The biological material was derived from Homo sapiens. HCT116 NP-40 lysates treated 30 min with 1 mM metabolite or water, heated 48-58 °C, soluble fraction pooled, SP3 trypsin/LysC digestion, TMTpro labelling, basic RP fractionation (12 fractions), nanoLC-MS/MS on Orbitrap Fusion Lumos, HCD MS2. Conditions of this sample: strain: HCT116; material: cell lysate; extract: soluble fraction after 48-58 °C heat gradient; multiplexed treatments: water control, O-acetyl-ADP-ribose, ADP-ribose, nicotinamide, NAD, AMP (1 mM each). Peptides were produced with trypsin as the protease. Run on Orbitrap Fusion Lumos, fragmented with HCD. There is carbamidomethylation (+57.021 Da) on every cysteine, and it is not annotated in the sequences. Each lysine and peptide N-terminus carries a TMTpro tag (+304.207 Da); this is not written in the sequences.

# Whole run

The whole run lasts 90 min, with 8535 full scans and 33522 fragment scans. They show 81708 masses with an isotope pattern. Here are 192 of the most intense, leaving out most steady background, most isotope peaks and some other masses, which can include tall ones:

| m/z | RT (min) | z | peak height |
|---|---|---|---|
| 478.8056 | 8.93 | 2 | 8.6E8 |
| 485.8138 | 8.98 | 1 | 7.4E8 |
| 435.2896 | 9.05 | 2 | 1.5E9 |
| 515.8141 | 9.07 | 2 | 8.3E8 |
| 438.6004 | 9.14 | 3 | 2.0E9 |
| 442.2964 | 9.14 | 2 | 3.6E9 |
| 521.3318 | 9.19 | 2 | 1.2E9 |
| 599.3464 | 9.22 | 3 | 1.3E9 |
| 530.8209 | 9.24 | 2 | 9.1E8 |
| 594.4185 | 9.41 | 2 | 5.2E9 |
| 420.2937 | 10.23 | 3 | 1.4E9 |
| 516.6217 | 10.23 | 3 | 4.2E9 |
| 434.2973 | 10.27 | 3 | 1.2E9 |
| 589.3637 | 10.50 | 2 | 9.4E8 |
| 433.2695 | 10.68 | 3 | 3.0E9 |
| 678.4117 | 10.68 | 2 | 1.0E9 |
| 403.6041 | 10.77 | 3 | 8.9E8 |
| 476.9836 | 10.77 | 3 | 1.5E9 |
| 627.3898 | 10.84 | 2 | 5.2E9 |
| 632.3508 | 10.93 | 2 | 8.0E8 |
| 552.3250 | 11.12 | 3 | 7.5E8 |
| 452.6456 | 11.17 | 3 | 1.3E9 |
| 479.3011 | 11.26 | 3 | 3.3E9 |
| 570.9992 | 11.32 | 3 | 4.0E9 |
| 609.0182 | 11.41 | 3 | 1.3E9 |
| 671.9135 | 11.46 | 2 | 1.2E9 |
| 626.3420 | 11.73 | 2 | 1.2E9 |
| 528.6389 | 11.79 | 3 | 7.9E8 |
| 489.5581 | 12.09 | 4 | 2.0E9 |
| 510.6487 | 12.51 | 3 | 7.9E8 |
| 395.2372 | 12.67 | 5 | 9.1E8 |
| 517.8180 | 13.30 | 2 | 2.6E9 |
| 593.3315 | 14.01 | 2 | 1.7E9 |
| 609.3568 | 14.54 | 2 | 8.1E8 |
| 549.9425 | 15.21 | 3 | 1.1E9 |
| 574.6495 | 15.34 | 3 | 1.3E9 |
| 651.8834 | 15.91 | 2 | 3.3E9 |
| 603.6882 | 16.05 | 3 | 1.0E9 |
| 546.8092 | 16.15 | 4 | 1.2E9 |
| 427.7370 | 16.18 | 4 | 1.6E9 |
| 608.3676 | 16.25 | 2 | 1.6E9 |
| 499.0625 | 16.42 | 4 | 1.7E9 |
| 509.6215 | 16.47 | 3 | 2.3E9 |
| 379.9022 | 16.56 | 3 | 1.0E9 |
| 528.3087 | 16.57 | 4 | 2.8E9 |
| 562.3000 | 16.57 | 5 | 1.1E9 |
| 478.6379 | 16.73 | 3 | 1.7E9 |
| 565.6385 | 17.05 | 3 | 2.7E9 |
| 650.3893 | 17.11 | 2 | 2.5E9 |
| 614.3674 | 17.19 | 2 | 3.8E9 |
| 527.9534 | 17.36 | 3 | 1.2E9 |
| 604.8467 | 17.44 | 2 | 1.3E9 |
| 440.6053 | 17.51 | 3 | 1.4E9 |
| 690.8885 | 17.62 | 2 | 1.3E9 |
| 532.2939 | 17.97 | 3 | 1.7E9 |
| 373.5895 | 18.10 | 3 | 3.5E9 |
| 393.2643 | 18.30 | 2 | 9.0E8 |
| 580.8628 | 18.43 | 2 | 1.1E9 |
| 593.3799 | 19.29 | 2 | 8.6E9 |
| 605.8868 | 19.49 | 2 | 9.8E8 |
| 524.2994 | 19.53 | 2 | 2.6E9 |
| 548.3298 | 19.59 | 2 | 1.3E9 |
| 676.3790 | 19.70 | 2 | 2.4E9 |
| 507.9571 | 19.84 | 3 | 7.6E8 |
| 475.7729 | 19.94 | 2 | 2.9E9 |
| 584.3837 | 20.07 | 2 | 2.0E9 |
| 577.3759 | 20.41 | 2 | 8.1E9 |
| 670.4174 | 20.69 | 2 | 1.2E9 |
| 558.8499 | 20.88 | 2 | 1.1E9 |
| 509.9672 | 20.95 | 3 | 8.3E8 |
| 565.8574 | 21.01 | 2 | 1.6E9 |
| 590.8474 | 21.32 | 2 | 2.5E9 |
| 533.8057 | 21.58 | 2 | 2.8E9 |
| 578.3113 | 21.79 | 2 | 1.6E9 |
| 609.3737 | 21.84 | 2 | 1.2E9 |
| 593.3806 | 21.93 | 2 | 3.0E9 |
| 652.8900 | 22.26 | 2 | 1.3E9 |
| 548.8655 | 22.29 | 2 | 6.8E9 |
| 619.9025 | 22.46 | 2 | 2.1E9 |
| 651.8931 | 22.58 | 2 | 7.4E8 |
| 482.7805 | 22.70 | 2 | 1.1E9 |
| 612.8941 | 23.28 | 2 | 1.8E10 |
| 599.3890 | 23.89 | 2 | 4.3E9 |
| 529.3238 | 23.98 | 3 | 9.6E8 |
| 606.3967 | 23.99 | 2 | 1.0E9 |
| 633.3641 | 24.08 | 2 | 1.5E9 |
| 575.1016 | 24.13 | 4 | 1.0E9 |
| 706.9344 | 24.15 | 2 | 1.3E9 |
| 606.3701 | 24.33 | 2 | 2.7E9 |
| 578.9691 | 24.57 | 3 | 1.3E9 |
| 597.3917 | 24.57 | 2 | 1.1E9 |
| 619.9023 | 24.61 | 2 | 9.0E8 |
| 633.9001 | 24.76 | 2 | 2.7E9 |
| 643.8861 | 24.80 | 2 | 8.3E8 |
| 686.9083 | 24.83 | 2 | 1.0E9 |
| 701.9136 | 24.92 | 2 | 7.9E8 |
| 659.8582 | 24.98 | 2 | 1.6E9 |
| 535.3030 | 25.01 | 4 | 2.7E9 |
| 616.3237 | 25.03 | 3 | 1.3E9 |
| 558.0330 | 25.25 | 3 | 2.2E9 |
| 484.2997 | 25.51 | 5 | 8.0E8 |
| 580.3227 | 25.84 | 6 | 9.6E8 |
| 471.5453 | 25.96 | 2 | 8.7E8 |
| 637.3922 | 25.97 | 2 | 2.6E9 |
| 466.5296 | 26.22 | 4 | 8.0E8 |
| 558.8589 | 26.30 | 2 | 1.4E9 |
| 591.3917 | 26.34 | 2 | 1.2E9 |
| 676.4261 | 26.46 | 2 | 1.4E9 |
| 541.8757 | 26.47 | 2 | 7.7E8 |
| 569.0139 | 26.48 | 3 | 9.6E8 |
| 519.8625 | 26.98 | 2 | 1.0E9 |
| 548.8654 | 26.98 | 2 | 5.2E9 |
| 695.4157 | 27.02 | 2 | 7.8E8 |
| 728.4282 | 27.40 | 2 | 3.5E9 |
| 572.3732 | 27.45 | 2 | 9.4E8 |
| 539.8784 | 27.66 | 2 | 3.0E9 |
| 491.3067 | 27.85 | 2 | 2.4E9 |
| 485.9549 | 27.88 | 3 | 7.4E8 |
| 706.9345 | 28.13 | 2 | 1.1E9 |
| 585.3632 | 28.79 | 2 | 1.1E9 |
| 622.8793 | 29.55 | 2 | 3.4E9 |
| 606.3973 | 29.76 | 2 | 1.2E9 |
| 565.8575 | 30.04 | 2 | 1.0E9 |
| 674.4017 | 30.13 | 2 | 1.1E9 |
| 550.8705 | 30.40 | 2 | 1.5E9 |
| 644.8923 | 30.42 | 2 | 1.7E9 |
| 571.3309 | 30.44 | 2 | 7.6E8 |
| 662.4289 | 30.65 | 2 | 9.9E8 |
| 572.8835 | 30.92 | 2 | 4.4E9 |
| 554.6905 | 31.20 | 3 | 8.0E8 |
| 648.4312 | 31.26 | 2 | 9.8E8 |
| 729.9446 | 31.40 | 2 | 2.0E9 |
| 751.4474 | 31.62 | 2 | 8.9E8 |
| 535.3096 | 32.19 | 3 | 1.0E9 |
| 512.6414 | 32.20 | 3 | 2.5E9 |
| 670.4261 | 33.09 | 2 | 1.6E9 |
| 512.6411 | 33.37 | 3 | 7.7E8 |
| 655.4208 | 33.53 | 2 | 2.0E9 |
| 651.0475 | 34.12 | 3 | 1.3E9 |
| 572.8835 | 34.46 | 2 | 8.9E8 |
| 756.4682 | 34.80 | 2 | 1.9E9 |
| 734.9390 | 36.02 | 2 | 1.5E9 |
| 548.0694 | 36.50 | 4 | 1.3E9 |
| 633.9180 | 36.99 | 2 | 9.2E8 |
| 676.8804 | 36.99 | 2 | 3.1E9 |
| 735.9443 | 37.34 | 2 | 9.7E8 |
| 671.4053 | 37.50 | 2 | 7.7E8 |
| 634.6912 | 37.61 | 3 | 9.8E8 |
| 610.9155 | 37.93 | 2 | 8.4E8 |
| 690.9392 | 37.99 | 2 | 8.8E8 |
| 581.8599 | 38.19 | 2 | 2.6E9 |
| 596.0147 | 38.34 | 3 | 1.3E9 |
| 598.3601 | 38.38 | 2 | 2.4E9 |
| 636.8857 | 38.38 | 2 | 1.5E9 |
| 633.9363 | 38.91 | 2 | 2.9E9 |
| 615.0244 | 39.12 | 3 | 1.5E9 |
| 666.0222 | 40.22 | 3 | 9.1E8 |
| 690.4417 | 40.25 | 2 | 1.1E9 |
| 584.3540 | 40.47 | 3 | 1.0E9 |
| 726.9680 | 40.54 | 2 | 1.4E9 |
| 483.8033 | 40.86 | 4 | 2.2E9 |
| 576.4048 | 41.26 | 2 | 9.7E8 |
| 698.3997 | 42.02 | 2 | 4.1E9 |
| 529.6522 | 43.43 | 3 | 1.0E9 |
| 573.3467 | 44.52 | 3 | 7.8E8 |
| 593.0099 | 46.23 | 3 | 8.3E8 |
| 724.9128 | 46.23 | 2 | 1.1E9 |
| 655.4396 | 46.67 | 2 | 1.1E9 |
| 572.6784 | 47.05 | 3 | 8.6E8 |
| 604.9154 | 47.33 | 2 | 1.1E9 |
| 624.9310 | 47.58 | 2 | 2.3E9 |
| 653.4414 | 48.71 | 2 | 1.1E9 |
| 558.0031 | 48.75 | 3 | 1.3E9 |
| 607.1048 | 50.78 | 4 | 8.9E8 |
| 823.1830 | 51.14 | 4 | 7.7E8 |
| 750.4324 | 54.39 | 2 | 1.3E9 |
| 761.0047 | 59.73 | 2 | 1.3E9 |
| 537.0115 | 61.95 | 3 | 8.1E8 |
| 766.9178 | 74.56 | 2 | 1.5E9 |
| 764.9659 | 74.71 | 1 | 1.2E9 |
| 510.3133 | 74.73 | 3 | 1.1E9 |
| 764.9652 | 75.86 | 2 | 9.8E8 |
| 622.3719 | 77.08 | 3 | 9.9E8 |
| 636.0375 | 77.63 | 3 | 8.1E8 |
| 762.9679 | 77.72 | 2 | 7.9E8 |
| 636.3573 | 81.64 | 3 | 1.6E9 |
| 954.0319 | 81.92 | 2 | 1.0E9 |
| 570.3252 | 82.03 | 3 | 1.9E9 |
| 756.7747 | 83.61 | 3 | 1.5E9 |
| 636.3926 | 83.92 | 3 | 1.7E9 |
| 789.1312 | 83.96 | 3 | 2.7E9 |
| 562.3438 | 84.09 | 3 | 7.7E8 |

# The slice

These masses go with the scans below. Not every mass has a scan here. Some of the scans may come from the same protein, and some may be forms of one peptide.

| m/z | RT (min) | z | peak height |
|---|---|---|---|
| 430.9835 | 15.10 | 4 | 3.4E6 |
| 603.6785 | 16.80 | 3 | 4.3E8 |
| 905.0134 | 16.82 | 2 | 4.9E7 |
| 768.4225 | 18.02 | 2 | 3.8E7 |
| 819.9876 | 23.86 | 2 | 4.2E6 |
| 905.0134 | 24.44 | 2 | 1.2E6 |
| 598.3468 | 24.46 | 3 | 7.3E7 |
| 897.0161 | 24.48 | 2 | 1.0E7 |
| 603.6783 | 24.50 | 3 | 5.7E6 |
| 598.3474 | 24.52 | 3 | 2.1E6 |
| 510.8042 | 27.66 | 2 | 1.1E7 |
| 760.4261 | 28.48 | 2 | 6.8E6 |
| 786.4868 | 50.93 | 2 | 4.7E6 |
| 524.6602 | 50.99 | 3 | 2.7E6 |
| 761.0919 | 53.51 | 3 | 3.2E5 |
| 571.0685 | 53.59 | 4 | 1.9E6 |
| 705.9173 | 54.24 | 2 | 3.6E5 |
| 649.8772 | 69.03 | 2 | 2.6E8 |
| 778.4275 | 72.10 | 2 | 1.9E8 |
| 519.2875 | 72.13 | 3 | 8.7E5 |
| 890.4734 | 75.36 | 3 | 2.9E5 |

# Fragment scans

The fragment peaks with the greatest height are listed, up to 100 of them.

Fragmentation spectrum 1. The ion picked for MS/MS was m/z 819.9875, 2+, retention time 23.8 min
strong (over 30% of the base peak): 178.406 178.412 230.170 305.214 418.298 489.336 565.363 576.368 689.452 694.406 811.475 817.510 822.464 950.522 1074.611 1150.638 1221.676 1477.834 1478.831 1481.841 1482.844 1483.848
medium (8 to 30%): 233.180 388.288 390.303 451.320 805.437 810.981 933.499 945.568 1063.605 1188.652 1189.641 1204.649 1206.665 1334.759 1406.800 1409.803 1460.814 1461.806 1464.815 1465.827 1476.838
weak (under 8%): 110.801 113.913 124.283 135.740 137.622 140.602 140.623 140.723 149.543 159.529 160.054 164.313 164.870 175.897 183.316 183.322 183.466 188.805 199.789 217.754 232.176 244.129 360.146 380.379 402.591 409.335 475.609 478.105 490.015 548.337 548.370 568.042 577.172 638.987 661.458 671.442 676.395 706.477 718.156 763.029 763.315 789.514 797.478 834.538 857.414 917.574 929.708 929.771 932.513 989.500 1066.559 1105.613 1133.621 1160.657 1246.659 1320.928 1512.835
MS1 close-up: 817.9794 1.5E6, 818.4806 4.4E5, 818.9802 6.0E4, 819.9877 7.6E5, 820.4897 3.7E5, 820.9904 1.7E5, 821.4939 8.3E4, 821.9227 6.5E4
Peak identities: 451.320 (y1 +K), 565.363 (y2 +N), 694.406 (y3 +E), 822.464 (y4 +Q), 950.522 (y5 +Q), 1063.605 (y6 +L), 1150.638 (y7 +S), 1221.676 (y8 +A), 418.298 (b1 +L), 489.336 (b2 +A), 576.368 (b3 +S), 689.452 (b4 +L), 817.510 (b5 +Q), 945.568 (b6 +Q), 1074.611 (b7 +E), 1188.652 (b8 +N), 548.337 (y2-NH3), 676.395 (y3-H2O), 805.437 (y4-NH3), 932.513 (y5-H2O), 933.499 (y5-NH3), 1133.621 (y7-NH3), 1204.649 (y8-NH3), 671.442 (b4-H2O), 390.303 (a1), 548.370 (a3), 661.458 (a4), 789.514 (a5), 917.574 (a6), 1160.657 (a8), 810.981 (precursor-H2O^2), 811.475 (precursor-NH3^2), 305.214 (whole tag)
Shortlist: {"LASLQQENK": "very high"}

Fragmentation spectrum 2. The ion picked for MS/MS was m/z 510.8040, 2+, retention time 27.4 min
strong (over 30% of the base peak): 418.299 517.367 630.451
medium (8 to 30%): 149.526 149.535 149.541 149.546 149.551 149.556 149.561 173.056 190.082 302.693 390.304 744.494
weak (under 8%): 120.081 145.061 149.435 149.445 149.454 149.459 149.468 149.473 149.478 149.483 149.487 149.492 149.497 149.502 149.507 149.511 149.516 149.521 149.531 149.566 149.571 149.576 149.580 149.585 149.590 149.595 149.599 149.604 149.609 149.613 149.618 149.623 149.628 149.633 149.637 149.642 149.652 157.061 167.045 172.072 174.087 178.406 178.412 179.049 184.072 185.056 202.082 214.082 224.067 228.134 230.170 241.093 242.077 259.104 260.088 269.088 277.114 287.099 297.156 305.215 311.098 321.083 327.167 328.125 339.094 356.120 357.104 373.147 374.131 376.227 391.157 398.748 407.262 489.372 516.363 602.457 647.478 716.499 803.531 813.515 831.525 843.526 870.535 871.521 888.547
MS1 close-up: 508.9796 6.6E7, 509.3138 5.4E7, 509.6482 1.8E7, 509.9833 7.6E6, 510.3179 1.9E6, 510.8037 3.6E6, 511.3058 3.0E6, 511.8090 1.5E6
Peak identities: 190.082 (y2 +GN), 277.114 (y3 +S), 391.157 (y4 +N), 418.299 (b1 +L), 517.367 (b2 +V), 630.451 (b3 +I), 744.494 (b4 +N), 831.525 (b5 +S), 888.547 (b6 +G), 172.072 (y2-H2O), 173.056 (y2-NH3), 259.104 (y3-H2O), 260.088 (y3-NH3), 373.147 (y4-H2O), 374.131 (y4-NH3), 813.515 (b5-H2O), 870.535 (b6-H2O), 871.521 (b6-NH3), 390.304 (a1), 489.372 (a2), 602.457 (a3), 716.499 (a4), 803.531 (a5), 145.061 (internal SG), 174.087 (internal NS-CO), 184.072 (internal NS-H2O), 202.082 (internal NS), 228.134 (internal IN), 305.215 (whole tag)
Shortlist: {"LVINSGN": "very high"}

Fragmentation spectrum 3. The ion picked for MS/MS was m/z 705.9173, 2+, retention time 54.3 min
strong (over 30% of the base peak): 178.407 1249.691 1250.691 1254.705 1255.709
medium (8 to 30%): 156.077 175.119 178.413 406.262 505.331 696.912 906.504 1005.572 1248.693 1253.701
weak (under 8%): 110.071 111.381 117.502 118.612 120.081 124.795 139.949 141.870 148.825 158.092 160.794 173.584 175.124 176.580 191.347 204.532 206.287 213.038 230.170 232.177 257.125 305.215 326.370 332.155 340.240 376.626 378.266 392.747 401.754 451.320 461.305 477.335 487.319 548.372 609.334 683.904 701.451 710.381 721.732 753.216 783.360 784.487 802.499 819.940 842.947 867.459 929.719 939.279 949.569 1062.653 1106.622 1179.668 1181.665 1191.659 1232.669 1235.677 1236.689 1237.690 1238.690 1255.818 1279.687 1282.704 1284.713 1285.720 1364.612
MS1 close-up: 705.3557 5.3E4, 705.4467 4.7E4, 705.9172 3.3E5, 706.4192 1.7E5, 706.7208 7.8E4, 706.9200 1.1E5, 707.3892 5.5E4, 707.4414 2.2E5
Peak identities: 175.119 (y1 +R), 609.334 (y5), 710.381 (y6 +T), 906.504 (y8 +PV), 1005.572 (y9 +V), 406.262 (b1 +T), 505.331 (b2 +V), 701.451 (b4 +PV), 802.499 (b5 +T), 949.569 (b6 +F), 1062.653 (b7 +L), 158.092 (y1-NH3), 332.155 (y3-NH3), 487.319 (b2-H2O), 784.487 (b5-H2O), 378.266 (a1), 477.335 (a2), 696.912 (precursor-H2O^2), 120.081 (F immonium), 305.215 (whole tag)
Shortlist: {"TVPVTFLSSR": "very high"}

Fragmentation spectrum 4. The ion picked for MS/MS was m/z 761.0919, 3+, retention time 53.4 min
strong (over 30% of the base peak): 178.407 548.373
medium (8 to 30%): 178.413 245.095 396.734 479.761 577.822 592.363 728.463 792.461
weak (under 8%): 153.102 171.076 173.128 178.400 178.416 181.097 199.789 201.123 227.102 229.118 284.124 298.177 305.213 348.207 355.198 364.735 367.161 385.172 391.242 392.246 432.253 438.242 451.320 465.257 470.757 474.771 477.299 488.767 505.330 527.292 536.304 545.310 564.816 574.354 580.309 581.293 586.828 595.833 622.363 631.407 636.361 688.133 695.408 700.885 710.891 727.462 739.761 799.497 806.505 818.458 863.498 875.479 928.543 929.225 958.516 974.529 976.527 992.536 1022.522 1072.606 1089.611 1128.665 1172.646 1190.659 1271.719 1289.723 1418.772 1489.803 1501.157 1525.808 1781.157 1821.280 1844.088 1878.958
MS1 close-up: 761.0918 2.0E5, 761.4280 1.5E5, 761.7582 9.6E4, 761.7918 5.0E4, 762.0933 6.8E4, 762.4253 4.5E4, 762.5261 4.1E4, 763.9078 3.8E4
Peak identities: 451.320 (y1 +K), 548.373 (y2 +P), 695.408 (y3 +M[Oxidation]), 348.207 (y3^2), 792.461 (y4 +P), 396.734 (y4^2), 863.498 (y5 +A), 432.253 (y5^2), 992.536 (y6 +E), 392.246 (b1 +S), 505.330 (b2 +L), 592.363 (b3 +S), 818.458 (b5 +PE), 875.479 (b6 +G), 976.527 (b7 +T), 1089.611 (b8 +L), 1190.659 (b9 +T), 1289.723 (b10 +V), 1418.772 (b11 +E), 1489.803 (b12 +A), 631.407 (y3-CH4SO), 728.463 (y4-CH4SO), 364.735 (y4-CH4SO^2), 799.497 (y5-CH4SO), 928.543 (y6-CH4SO), 974.529 (y6-H2O), 1128.665 (y8-CH4SO), 574.354 (b3-H2O), 958.516 (b7-H2O), 1172.646 (b9-H2O), 1271.719 (b10-H2O), 739.761 (precursor-CH4SO^3), 284.124 (internal PEG), 298.177 (internal LSP), 385.172 (internal PEGT), 305.213 (whole tag)
Shortlist: {"SLSPEGTLTVEAPM[Oxidation]PK": "very high"}

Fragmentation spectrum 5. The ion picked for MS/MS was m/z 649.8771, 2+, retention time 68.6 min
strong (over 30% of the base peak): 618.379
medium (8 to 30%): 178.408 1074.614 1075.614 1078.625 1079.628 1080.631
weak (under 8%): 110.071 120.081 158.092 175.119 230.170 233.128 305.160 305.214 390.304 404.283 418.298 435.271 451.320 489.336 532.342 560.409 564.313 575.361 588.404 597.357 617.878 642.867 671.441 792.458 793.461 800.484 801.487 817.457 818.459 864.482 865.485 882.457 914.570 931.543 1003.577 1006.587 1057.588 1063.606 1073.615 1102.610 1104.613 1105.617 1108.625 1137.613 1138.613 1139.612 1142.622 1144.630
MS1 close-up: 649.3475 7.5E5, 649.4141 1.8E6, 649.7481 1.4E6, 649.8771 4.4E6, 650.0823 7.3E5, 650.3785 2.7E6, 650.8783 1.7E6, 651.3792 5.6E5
Peak identities: 175.119 (y1 +R), 435.271 (y3 +LF), 564.313 (y4 +E), 418.298 (b1 +I), 489.336 (b2 +A), 588.404 (b3 +V), 864.482 (b5 +M[Oxidation]E), 158.092 (y1-NH3), 305.160 (y2-NH3), 817.457 (y7-CH4SO), 671.441 (b4-CH4SO), 800.484 (b5-CH4SO), 390.304 (a1), 560.409 (a3), 617.878 (precursor-CH4SO^2), 120.081 (F immonium), 305.214 (whole tag)
Shortlist: {"IAVM[Oxidation]ELFR": "high"}

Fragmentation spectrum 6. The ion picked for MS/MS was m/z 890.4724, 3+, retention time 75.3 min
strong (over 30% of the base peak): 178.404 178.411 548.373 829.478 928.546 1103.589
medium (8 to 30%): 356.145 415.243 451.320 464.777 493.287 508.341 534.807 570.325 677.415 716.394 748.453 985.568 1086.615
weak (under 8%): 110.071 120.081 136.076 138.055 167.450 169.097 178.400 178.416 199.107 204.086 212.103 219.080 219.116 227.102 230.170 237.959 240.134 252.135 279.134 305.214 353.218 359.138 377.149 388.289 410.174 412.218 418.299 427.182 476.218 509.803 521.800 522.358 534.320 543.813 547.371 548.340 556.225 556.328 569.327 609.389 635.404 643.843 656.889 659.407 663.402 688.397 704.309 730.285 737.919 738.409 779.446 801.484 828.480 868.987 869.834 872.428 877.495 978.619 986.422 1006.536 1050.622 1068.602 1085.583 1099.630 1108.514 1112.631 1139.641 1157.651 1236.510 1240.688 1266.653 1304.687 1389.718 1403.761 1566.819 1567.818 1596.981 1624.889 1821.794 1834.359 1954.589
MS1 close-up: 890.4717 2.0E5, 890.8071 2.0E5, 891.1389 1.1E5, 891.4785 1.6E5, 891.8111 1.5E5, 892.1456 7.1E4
Peak identities: 451.320 (y1 +K), 548.373 (y2 +P), 677.415 (y3 +E), 748.453 (y4 +A), 877.495 (y5 +E), 1006.536 (y6 +E), 1103.589 (y7 +P), 1266.653 (y8 +Y), 569.327 (b2 +TY), 716.394 (b3 +F), 829.478 (b4 +I), 928.546 (b5 +V), 985.568 (b6 +G), 1086.615 (b7 +T), 1157.651 (b8 +A), 1304.687 (b9 +M[Oxidation]), 1403.761 (b10 +V), 1566.819 (b11 +Y), 659.407 (y3-H2O), 1085.583 (y7-H2O), 1068.602 (b7-H2O), 1139.641 (b8-H2O), 1240.688 (b9-CH4SO), 688.397 (a3), 801.484 (a4), 199.107 (internal PE-CO), 219.080 (internal AM[Oxidation]), 227.102 (internal PE), 356.145 (internal PEE), 377.149 (internal GTAM[Oxidation]), 410.174 (internal M[Oxidation]VY), 427.182 (internal PEEA), 556.225 (internal PEEAE), 120.081 (F immonium), 136.076 (Y immonium), 305.214 (whole tag), 1567.818 (b11 13C)
Shortlist: {"TYFIVGTAM[Oxidation]VYPEEAEPK": "very high"}

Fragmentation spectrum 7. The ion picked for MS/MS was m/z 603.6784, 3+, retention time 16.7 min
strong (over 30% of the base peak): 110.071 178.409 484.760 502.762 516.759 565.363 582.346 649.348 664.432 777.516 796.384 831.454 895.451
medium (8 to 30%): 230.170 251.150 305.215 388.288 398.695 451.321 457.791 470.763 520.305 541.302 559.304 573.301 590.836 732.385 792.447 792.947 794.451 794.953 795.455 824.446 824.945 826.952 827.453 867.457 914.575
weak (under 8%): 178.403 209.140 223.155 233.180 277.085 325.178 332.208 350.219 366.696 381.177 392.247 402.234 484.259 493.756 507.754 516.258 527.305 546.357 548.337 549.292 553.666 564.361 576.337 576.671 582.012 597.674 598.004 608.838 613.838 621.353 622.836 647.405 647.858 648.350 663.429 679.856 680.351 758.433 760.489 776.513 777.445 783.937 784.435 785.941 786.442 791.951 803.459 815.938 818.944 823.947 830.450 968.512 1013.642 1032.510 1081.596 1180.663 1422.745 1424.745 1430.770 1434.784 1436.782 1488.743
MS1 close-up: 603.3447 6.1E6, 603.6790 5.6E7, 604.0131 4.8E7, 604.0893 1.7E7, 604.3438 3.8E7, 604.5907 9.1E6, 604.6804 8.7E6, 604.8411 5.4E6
Peak identities: 451.321 (y1 +K), 565.363 (y2 +N), 664.432 (y3 +V), 777.516 (y4 +L), 914.575 (y5 +H), 457.791 (y5^2), 1013.642 (y6 +V), 392.247 (b1 +S), 520.305 (b2 +Q), 649.348 (b3 +E), 796.384 (b4 +M[Oxidation]), 895.451 (b5 +V), 1032.510 (b6 +H), 516.759 (b6^2), 573.301 (b7^2 +L), 622.836 (b8^2 +V), 679.856 (b9^2 +N), 548.337 (y2-NH3), 647.405 (y3-NH3), 760.489 (y4-NH3), 732.385 (b4-CH4SO), 831.454 (b5-CH4SO), 968.512 (b6-CH4SO), 507.754 (b6-H2O^2), 1081.596 (b7-CH4SO), 1180.663 (b8-CH4SO), 621.353 (a3), 867.457 (a5), 582.346 (precursor-CH4SO^3), 597.674 (precursor-H2O^3), 598.004 (precursor-NH3^3), 223.155 (internal HL-CO), 251.150 (internal HL), 277.085 (internal EM[Oxidation]), 350.219 (internal VHL), 110.071 (H immonium), 305.215 (whole tag)
Shortlist: {"SQEM[Oxidation]VHLVNK": "very high"}

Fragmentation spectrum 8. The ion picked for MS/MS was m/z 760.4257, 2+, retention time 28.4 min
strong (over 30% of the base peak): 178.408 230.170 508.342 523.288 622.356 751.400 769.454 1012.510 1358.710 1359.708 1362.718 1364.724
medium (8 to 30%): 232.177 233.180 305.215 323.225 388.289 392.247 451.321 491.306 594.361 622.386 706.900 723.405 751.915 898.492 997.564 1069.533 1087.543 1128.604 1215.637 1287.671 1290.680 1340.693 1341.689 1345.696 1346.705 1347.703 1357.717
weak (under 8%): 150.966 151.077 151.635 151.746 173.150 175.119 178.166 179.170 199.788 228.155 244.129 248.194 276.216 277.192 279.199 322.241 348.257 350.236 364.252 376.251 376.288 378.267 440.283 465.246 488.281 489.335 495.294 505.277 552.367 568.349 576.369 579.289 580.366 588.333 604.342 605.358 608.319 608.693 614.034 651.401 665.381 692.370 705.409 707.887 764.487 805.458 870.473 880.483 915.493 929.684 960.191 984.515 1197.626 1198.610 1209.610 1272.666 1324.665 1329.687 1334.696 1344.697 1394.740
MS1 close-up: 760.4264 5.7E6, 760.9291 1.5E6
Peak identities: 451.321 (y1 +K), 508.342 (y2 +G), 622.386 (y3 +N), 769.454 (y4 +F), 898.492 (y5 +E), 997.564 (y6 +V), 1128.604 (y7 +M), 392.247 (b1 +S), 523.288 (b2 +M), 622.356 (b3 +V), 751.400 (b4 +E), 1012.510 (b6 +FN), 1069.533 (b7 +G), 605.358 (y3-NH3), 880.483 (y5-H2O), 505.277 (b2-H2O), 604.342 (b3-H2O), 364.252 (a1), 495.294 (a2), 594.361 (a3), 723.405 (a4), 984.515 (a6), 751.915 (precursor-NH3^2), 305.215 (whole tag)
Shortlist: {"SMVEFNGK": "very high"}

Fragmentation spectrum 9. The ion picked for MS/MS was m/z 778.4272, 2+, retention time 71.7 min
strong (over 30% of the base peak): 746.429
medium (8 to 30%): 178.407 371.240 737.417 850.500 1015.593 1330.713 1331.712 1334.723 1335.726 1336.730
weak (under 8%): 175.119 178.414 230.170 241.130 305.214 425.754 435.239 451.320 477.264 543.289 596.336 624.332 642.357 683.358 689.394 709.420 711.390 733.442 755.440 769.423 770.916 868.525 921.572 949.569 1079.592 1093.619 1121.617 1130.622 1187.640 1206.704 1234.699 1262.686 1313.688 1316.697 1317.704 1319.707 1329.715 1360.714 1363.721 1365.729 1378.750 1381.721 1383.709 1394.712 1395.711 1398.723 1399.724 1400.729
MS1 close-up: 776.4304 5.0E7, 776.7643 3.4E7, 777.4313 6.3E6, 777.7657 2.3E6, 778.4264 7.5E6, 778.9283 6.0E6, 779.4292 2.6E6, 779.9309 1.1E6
Peak identities: 175.119 (y1 +R), 435.239 (y3 +LM[Oxidation]), 1079.592 (y9), 477.264 (b2 +GD), 624.332 (b3 +F), 737.417 (b4 +I), 850.500 (b5 +L), 949.569 (b6 +V), 1121.617 (b8 +GD), 1234.699 (b9 +L), 371.240 (y3-CH4SO), 543.289 (y5-CH4SO), 642.357 (y6-CH4SO), 755.440 (y7-CH4SO), 868.525 (y8-CH4SO), 1015.593 (y9-CH4SO), 1130.622 (y10-CH4SO), 1363.721 (b10-H2O), 596.336 (a3), 709.420 (a4), 921.572 (a6), 1093.619 (a8), 1206.704 (a9), 746.429 (precursor-CH4SO^2), 769.423 (precursor-H2O^2), 305.214 (whole tag)
Shortlist: {"GDFILVGDLM[Oxidation]R": "very high"}

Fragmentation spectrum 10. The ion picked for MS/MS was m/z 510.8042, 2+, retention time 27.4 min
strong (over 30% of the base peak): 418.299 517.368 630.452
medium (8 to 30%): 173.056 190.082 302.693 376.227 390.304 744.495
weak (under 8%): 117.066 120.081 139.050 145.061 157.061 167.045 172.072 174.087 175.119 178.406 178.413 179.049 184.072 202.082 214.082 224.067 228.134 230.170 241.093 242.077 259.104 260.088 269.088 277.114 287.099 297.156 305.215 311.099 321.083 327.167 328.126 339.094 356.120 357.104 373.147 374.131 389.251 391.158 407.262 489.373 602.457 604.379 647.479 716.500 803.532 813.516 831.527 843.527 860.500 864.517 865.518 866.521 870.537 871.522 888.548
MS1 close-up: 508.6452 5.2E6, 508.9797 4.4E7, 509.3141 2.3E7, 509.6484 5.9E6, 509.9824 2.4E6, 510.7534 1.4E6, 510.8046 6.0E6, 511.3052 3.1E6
Same precursor as scan 2 and at about the same time. The peaks in common include scan 2's b2, b3, b4, b5, b6, y2, y3 and y4.
Peak identities: 190.082 (y2 +GN), 277.114 (y3 +S), 391.158 (y4 +N), 418.299 (b1 +L), 517.368 (b2 +V), 630.452 (b3 +I), 744.495 (b4 +N), 831.527 (b5 +S), 888.548 (b6 +G), 172.072 (y2-H2O), 173.056 (y2-NH3), 259.104 (y3-H2O), 260.088 (y3-NH3), 373.147 (y4-H2O), 374.131 (y4-NH3), 813.516 (b5-H2O), 870.537 (b6-H2O), 871.522 (b6-NH3), 390.304 (a1), 489.373 (a2), 602.457 (a3), 716.500 (a4), 803.532 (a5), 117.066 (internal SG-CO), 145.061 (internal SG), 174.087 (internal NS-CO), 184.072 (internal NS-H2O), 202.082 (internal NS), 228.134 (internal IN), 305.215 (whole tag)
Shortlist: {"LVINSGN": "very high"}

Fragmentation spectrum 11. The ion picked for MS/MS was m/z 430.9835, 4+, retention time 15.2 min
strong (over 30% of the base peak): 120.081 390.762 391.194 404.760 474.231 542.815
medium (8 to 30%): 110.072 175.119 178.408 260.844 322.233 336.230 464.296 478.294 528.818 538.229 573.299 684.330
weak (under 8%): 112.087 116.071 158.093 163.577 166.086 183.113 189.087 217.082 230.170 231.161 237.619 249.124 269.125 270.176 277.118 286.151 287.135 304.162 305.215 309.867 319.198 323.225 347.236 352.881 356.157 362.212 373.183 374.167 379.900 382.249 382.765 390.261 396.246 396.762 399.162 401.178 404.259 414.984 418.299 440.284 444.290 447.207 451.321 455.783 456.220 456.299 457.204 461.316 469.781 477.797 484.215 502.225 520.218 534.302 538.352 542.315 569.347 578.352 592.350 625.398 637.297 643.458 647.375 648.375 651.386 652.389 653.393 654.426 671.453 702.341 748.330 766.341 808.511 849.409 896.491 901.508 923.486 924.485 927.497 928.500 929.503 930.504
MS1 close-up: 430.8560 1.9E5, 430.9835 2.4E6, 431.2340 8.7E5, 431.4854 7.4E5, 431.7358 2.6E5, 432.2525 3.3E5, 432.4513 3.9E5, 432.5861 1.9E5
Peak identities: 175.119 (y1 +R), 304.162 (y2 +E), 391.194 (y3 +S), 538.229 (y4 +M[Oxidation]), 637.297 (y5 +V), 766.341 (y6 +E), 457.204 (y7^2 +F), 461.316 (b1 +R), 231.161 (b1^2), 671.453 (b3 +PL), 336.230 (b3^2), 808.511 (b4 +H), 404.760 (b4^2), 270.176 (b4^3), 478.294 (b5^2 +F), 319.198 (b5^3), 542.815 (b6^2 +E), 362.212 (b6^3), 592.350 (b7^2 +V), 158.093 (y1-NH3), 286.151 (y2-H2O), 287.135 (y2-NH3), 373.183 (y3-H2O), 374.167 (y3-NH3), 474.231 (y4-CH4SO), 520.218 (y4-H2O), 573.299 (y5-CH4SO), 702.341 (y6-CH4SO), 748.330 (y6-H2O), 849.409 (y7-CH4SO), 654.426 (b3-NH3), 396.246 (b4-NH3^2), 469.781 (b5-NH3^2), 534.302 (b6-NH3^2), 643.458 (a3), 414.984 (precursor-CH4SO^4), 189.087 (internal SE-CO), 217.082 (internal SE), 249.124 (internal FE-CO), 277.118 (internal FE), 110.072 (H immonium), 112.087 (R-NH3 immonium), 120.081 (F immonium), 305.215 (whole tag)
Shortlist: {"RPLHFEVM[Oxidation]SER": "very high"}

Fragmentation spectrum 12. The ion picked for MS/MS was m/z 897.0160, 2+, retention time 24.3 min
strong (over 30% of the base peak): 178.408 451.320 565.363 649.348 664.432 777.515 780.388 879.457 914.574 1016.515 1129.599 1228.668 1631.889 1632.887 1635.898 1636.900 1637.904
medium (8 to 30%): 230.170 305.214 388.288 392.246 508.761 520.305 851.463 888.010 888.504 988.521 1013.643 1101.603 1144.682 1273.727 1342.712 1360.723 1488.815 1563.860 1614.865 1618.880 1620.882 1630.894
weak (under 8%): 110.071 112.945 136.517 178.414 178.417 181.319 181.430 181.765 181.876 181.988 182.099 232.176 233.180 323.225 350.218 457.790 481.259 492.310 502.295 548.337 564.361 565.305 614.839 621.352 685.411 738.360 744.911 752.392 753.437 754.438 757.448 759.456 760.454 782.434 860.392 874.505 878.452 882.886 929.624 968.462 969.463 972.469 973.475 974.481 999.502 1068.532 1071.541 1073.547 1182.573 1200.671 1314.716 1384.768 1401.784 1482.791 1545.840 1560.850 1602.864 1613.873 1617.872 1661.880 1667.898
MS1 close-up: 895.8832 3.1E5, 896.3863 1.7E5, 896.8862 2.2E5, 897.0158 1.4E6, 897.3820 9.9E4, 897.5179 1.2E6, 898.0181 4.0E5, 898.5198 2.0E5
Compared with scan 7, the neutral mass is about 16.00 Da lighter. Recurring here: that scan's b3, y1, y2, y3, y4, y5, y5^2 and y6. Moved by the same mass, divided by the ion's charge: scan 7's b4 to 780.388, b5 to 879.457, b6 to 1016.515, b6^2 to 508.761, b7^2 to 565.305.
Peak identities: 451.320 (y1 +K), 565.363 (y2 +N), 664.432 (y3 +V), 777.515 (y4 +L), 914.574 (y5 +H), 457.790 (y5^2), 1013.643 (y6 +V), 1144.682 (y7 +M), 1273.727 (y8 +E), 1401.784 (y9 +Q), 392.246 (b1 +S), 520.305 (b2 +Q), 649.348 (b3 +E), 780.388 (b4 +M), 879.457 (b5 +V), 1016.515 (b6 +H), 508.761 (b6^2), 1129.599 (b7 +L), 565.305 (b7^2), 1228.668 (b8 +V), 614.839 (b8^2), 1342.712 (b9 +N), 548.337 (y2-NH3), 1384.768 (y9-NH3), 502.295 (b2-H2O), 492.310 (a2), 621.352 (a3), 752.392 (a4), 851.463 (a5), 988.521 (a6), 1101.603 (a7), 1200.671 (a8), 1314.716 (a9), 888.010 (precursor-H2O^2), 888.504 (precursor-NH3^2), 350.218 (internal VHL), 481.259 (internal MVHL), 110.071 (H immonium), 305.214 (whole tag)
Shortlist: {"SQEMVHLVNK": "very high"}

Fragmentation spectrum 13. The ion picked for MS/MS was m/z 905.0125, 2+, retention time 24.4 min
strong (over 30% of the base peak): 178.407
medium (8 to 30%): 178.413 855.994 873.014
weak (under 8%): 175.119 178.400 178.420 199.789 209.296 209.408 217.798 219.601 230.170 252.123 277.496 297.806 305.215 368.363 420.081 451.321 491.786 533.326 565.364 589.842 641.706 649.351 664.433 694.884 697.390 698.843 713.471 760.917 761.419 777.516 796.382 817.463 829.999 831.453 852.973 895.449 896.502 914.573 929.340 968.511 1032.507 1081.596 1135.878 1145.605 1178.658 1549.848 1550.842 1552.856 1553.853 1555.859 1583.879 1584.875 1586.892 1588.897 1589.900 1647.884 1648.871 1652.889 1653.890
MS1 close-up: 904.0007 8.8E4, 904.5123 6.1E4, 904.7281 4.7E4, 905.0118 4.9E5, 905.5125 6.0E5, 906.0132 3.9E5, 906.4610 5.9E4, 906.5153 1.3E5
The same neutral mass as scan 7, at another charge, but 8 min later. Shared peaks include that scan's b4, b5, b6, y1, y2, y3, y4 and y5.
Peak identities: 451.321 (y1 +K), 565.364 (y2 +N), 664.433 (y3 +V), 777.516 (y4 +L), 914.573 (y5 +H), 649.351 (b3 +SQE), 796.382 (b4 +M[Oxidation]), 895.449 (b5 +V), 1032.507 (b6 +H), 1145.605 (b7 +L), 831.453 (b5-CH4SO), 968.511 (b6-CH4SO), 1081.596 (b7-CH4SO), 873.014 (precursor-CH4SO^2), 896.502 (precursor-NH3^2), 305.215 (whole tag)
Shortlist: {"SQEM[Oxidation]VHLVNK": "high"}

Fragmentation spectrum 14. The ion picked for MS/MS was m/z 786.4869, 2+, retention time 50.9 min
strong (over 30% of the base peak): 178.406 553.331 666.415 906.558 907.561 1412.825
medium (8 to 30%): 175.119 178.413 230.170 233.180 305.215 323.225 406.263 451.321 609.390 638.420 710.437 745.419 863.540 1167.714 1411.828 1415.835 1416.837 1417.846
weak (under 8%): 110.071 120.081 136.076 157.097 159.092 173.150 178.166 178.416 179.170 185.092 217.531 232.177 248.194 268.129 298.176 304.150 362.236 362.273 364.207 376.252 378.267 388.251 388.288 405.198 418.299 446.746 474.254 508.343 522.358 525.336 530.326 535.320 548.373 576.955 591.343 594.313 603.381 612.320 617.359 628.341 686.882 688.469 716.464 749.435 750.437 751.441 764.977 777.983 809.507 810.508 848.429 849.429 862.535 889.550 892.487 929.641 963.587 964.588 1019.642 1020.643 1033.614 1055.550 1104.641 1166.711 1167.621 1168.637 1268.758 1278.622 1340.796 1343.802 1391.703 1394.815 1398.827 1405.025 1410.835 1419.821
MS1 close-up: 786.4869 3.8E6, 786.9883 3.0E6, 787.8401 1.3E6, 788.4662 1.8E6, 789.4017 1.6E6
Peak identities: 451.321 (y1 +K), 522.358 (y2 +A), 609.390 (y3 +S), 710.437 (y4 +T), 809.507 (y5 +V), 906.558 (y6 +P), 1019.642 (y7 +I), 1166.711 (y8 +F), 406.263 (b1 +T), 553.331 (b2 +F), 666.415 (b3 +I), 862.535 (b5 +PV), 963.587 (b6 +T), 535.320 (b2-H2O), 378.267 (a1), 525.336 (a2), 638.420 (a3), 298.176 (internal PVT), 120.081 (F immonium), 305.215 (whole tag), 810.508 (y5 13C)
Shortlist: {"TFIPVTSAK": "very high"}

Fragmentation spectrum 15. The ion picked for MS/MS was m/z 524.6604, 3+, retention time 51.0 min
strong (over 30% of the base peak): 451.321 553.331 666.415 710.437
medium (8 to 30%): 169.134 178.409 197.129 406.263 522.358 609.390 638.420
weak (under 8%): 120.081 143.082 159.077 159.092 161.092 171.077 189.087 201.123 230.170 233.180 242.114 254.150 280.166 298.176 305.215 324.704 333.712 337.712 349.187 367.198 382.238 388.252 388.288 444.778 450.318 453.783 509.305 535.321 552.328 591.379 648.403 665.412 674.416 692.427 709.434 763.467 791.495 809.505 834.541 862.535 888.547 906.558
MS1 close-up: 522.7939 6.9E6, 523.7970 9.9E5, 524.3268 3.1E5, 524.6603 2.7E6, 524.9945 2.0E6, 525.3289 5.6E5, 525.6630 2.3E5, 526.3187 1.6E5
Same neutral mass as scan 14, in a different charge state and at about the same time. The peaks in common include scan 14's b3, b5, y1, y2, y3, y4, y5 and y6.
Peak identities: 451.321 (y1 +K), 522.358 (y2 +A), 609.390 (y3 +S), 710.437 (y4 +T), 809.505 (y5 +V), 906.558 (y6 +P), 453.783 (y6^2), 406.263 (b1 +T), 553.331 (b2 +F), 666.415 (b3 +I), 763.467 (b4 +P), 862.535 (b5 +V), 591.379 (y3-H2O), 692.427 (y4-H2O), 791.495 (y5-H2O), 888.547 (y6-H2O), 444.778 (y6-H2O^2), 535.321 (b2-H2O), 648.403 (b3-H2O), 638.420 (a3), 834.541 (a5), 159.077 (internal SA), 161.092 (internal TS-CO), 169.134 (internal PV-CO), 171.077 (internal TS-H2O), 189.087 (internal TS), 197.129 (internal PV), 201.123 (internal VT), 280.166 (internal PVT-H2O), 298.176 (internal PVT), 120.081 (F immonium), 305.215 (whole tag)
Shortlist: {"TFIPVTSAK": "very high"}

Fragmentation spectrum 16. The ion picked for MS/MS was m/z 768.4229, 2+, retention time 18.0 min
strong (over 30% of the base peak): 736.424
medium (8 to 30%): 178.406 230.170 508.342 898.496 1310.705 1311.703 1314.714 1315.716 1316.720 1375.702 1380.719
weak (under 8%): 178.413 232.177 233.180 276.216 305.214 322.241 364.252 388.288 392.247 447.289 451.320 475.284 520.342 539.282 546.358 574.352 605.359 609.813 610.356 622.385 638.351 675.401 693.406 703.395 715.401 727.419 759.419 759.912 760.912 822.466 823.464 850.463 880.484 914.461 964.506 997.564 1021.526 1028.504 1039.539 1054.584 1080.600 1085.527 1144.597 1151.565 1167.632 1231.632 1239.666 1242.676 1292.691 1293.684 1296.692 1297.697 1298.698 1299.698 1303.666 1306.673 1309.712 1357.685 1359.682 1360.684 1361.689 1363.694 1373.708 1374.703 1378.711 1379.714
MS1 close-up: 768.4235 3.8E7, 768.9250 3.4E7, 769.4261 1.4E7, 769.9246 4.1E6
Against scan 8, the neutral mass is about 15.99 Da heavier. Recurring here: that scan's b1, y1, y2, y3, y5 and y6. Moved by the same mass: that scan's b2 to 539.282, b3 to 638.351, b6 to 1028.504, b7 to 1085.527, y7 to 1144.597.
Peak identities: 451.320 (y1 +K), 508.342 (y2 +G), 622.385 (y3 +N), 898.496 (y5 +EF), 997.564 (y6 +V), 1144.597 (y7 +M[Oxidation]), 392.247 (b1 +S), 539.282 (b2 +M[Oxidation]), 638.351 (b3 +V), 914.461 (b5 +EF), 1028.504 (b6 +N), 1085.527 (b7 +G), 605.359 (y3-NH3), 880.484 (y5-H2O), 1080.600 (y7-CH4SO), 475.284 (b2-CH4SO), 574.352 (b3-CH4SO), 703.395 (b4-CH4SO), 850.463 (b5-CH4SO), 964.506 (b6-CH4SO), 1021.526 (b7-CH4SO), 364.252 (a1), 610.356 (a3), 736.424 (precursor-CH4SO^2), 759.419 (precursor-H2O^2), 759.912 (precursor-NH3^2), 305.214 (whole tag)
Shortlist: {"SM[Oxidation]VEFNGK": "moderate"}

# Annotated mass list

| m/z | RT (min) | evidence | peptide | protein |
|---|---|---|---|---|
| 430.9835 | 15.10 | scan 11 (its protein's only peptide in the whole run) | RPLHFEVM[Oxidation]SER | ALAS1 (rests on one peptide) |
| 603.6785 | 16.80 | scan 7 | SQEM[Oxidation]VHLVNK | CD44 |
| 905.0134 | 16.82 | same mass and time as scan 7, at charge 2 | SQEM[Oxidation]VHLVNK | CD44 |
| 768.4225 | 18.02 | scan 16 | SM[Oxidation]VEFNGK (uncertain) | DDB1, if the peptide is right |
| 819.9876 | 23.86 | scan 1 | LASLQQENK | CCDC6 |
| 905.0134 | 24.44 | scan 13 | SQEM[Oxidation]VHLVNK | CD44 |
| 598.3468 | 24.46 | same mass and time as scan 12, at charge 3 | SQEMVHLVNK | CD44 |
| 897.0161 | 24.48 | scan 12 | SQEMVHLVNK | CD44 |
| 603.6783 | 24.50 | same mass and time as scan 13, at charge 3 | SQEM[Oxidation]VHLVNK | CD44 |
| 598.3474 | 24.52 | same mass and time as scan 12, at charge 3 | SQEMVHLVNK | CD44 |
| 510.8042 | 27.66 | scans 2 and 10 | LVINSGN | CD44 |
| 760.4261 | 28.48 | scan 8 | SMVEFNGK | DDB1 |
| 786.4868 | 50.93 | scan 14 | TFIPVTSAK | CD44 |
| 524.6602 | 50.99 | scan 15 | TFIPVTSAK | CD44 |
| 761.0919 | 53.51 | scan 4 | SLSPEGTLTVEAPM[Oxidation]PK | HSPB1 |
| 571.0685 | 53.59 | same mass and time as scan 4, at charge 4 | SLSPEGTLTVEAPM[Oxidation]PK | HSPB1 |
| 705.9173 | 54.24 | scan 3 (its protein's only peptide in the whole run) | TVPVTFLSSR | CNTNAP3B (or a close relative) (rests on one peptide) |
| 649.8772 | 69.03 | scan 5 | IAVM[Oxidation]ELFR | DDB1 |
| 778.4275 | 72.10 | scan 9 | GDFILVGDLM[Oxidation]R | DDB1 |
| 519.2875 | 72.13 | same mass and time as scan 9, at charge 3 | GDFILVGDLM[Oxidation]R | DDB1 |
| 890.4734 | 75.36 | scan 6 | TYFIVGTAM[Oxidation]VYPEEAEPK | DDB1 |

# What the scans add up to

- Scans 2, 7, 10, 12, 13, 14 and 15: 3 peptides of CD44 antigen (CD44, P16070). These scans cover residues 572-580, 682-688 and 706-715 of its 742 residues.
- Scans 5, 6, 8 and 9: 4 peptides of DNA damage-binding protein 1 (DDB1, Q16531). These scans cover residues 61-68, 827-844, 872-879 and 918-928 of its 1140 residues. Scan 16 may belong here too.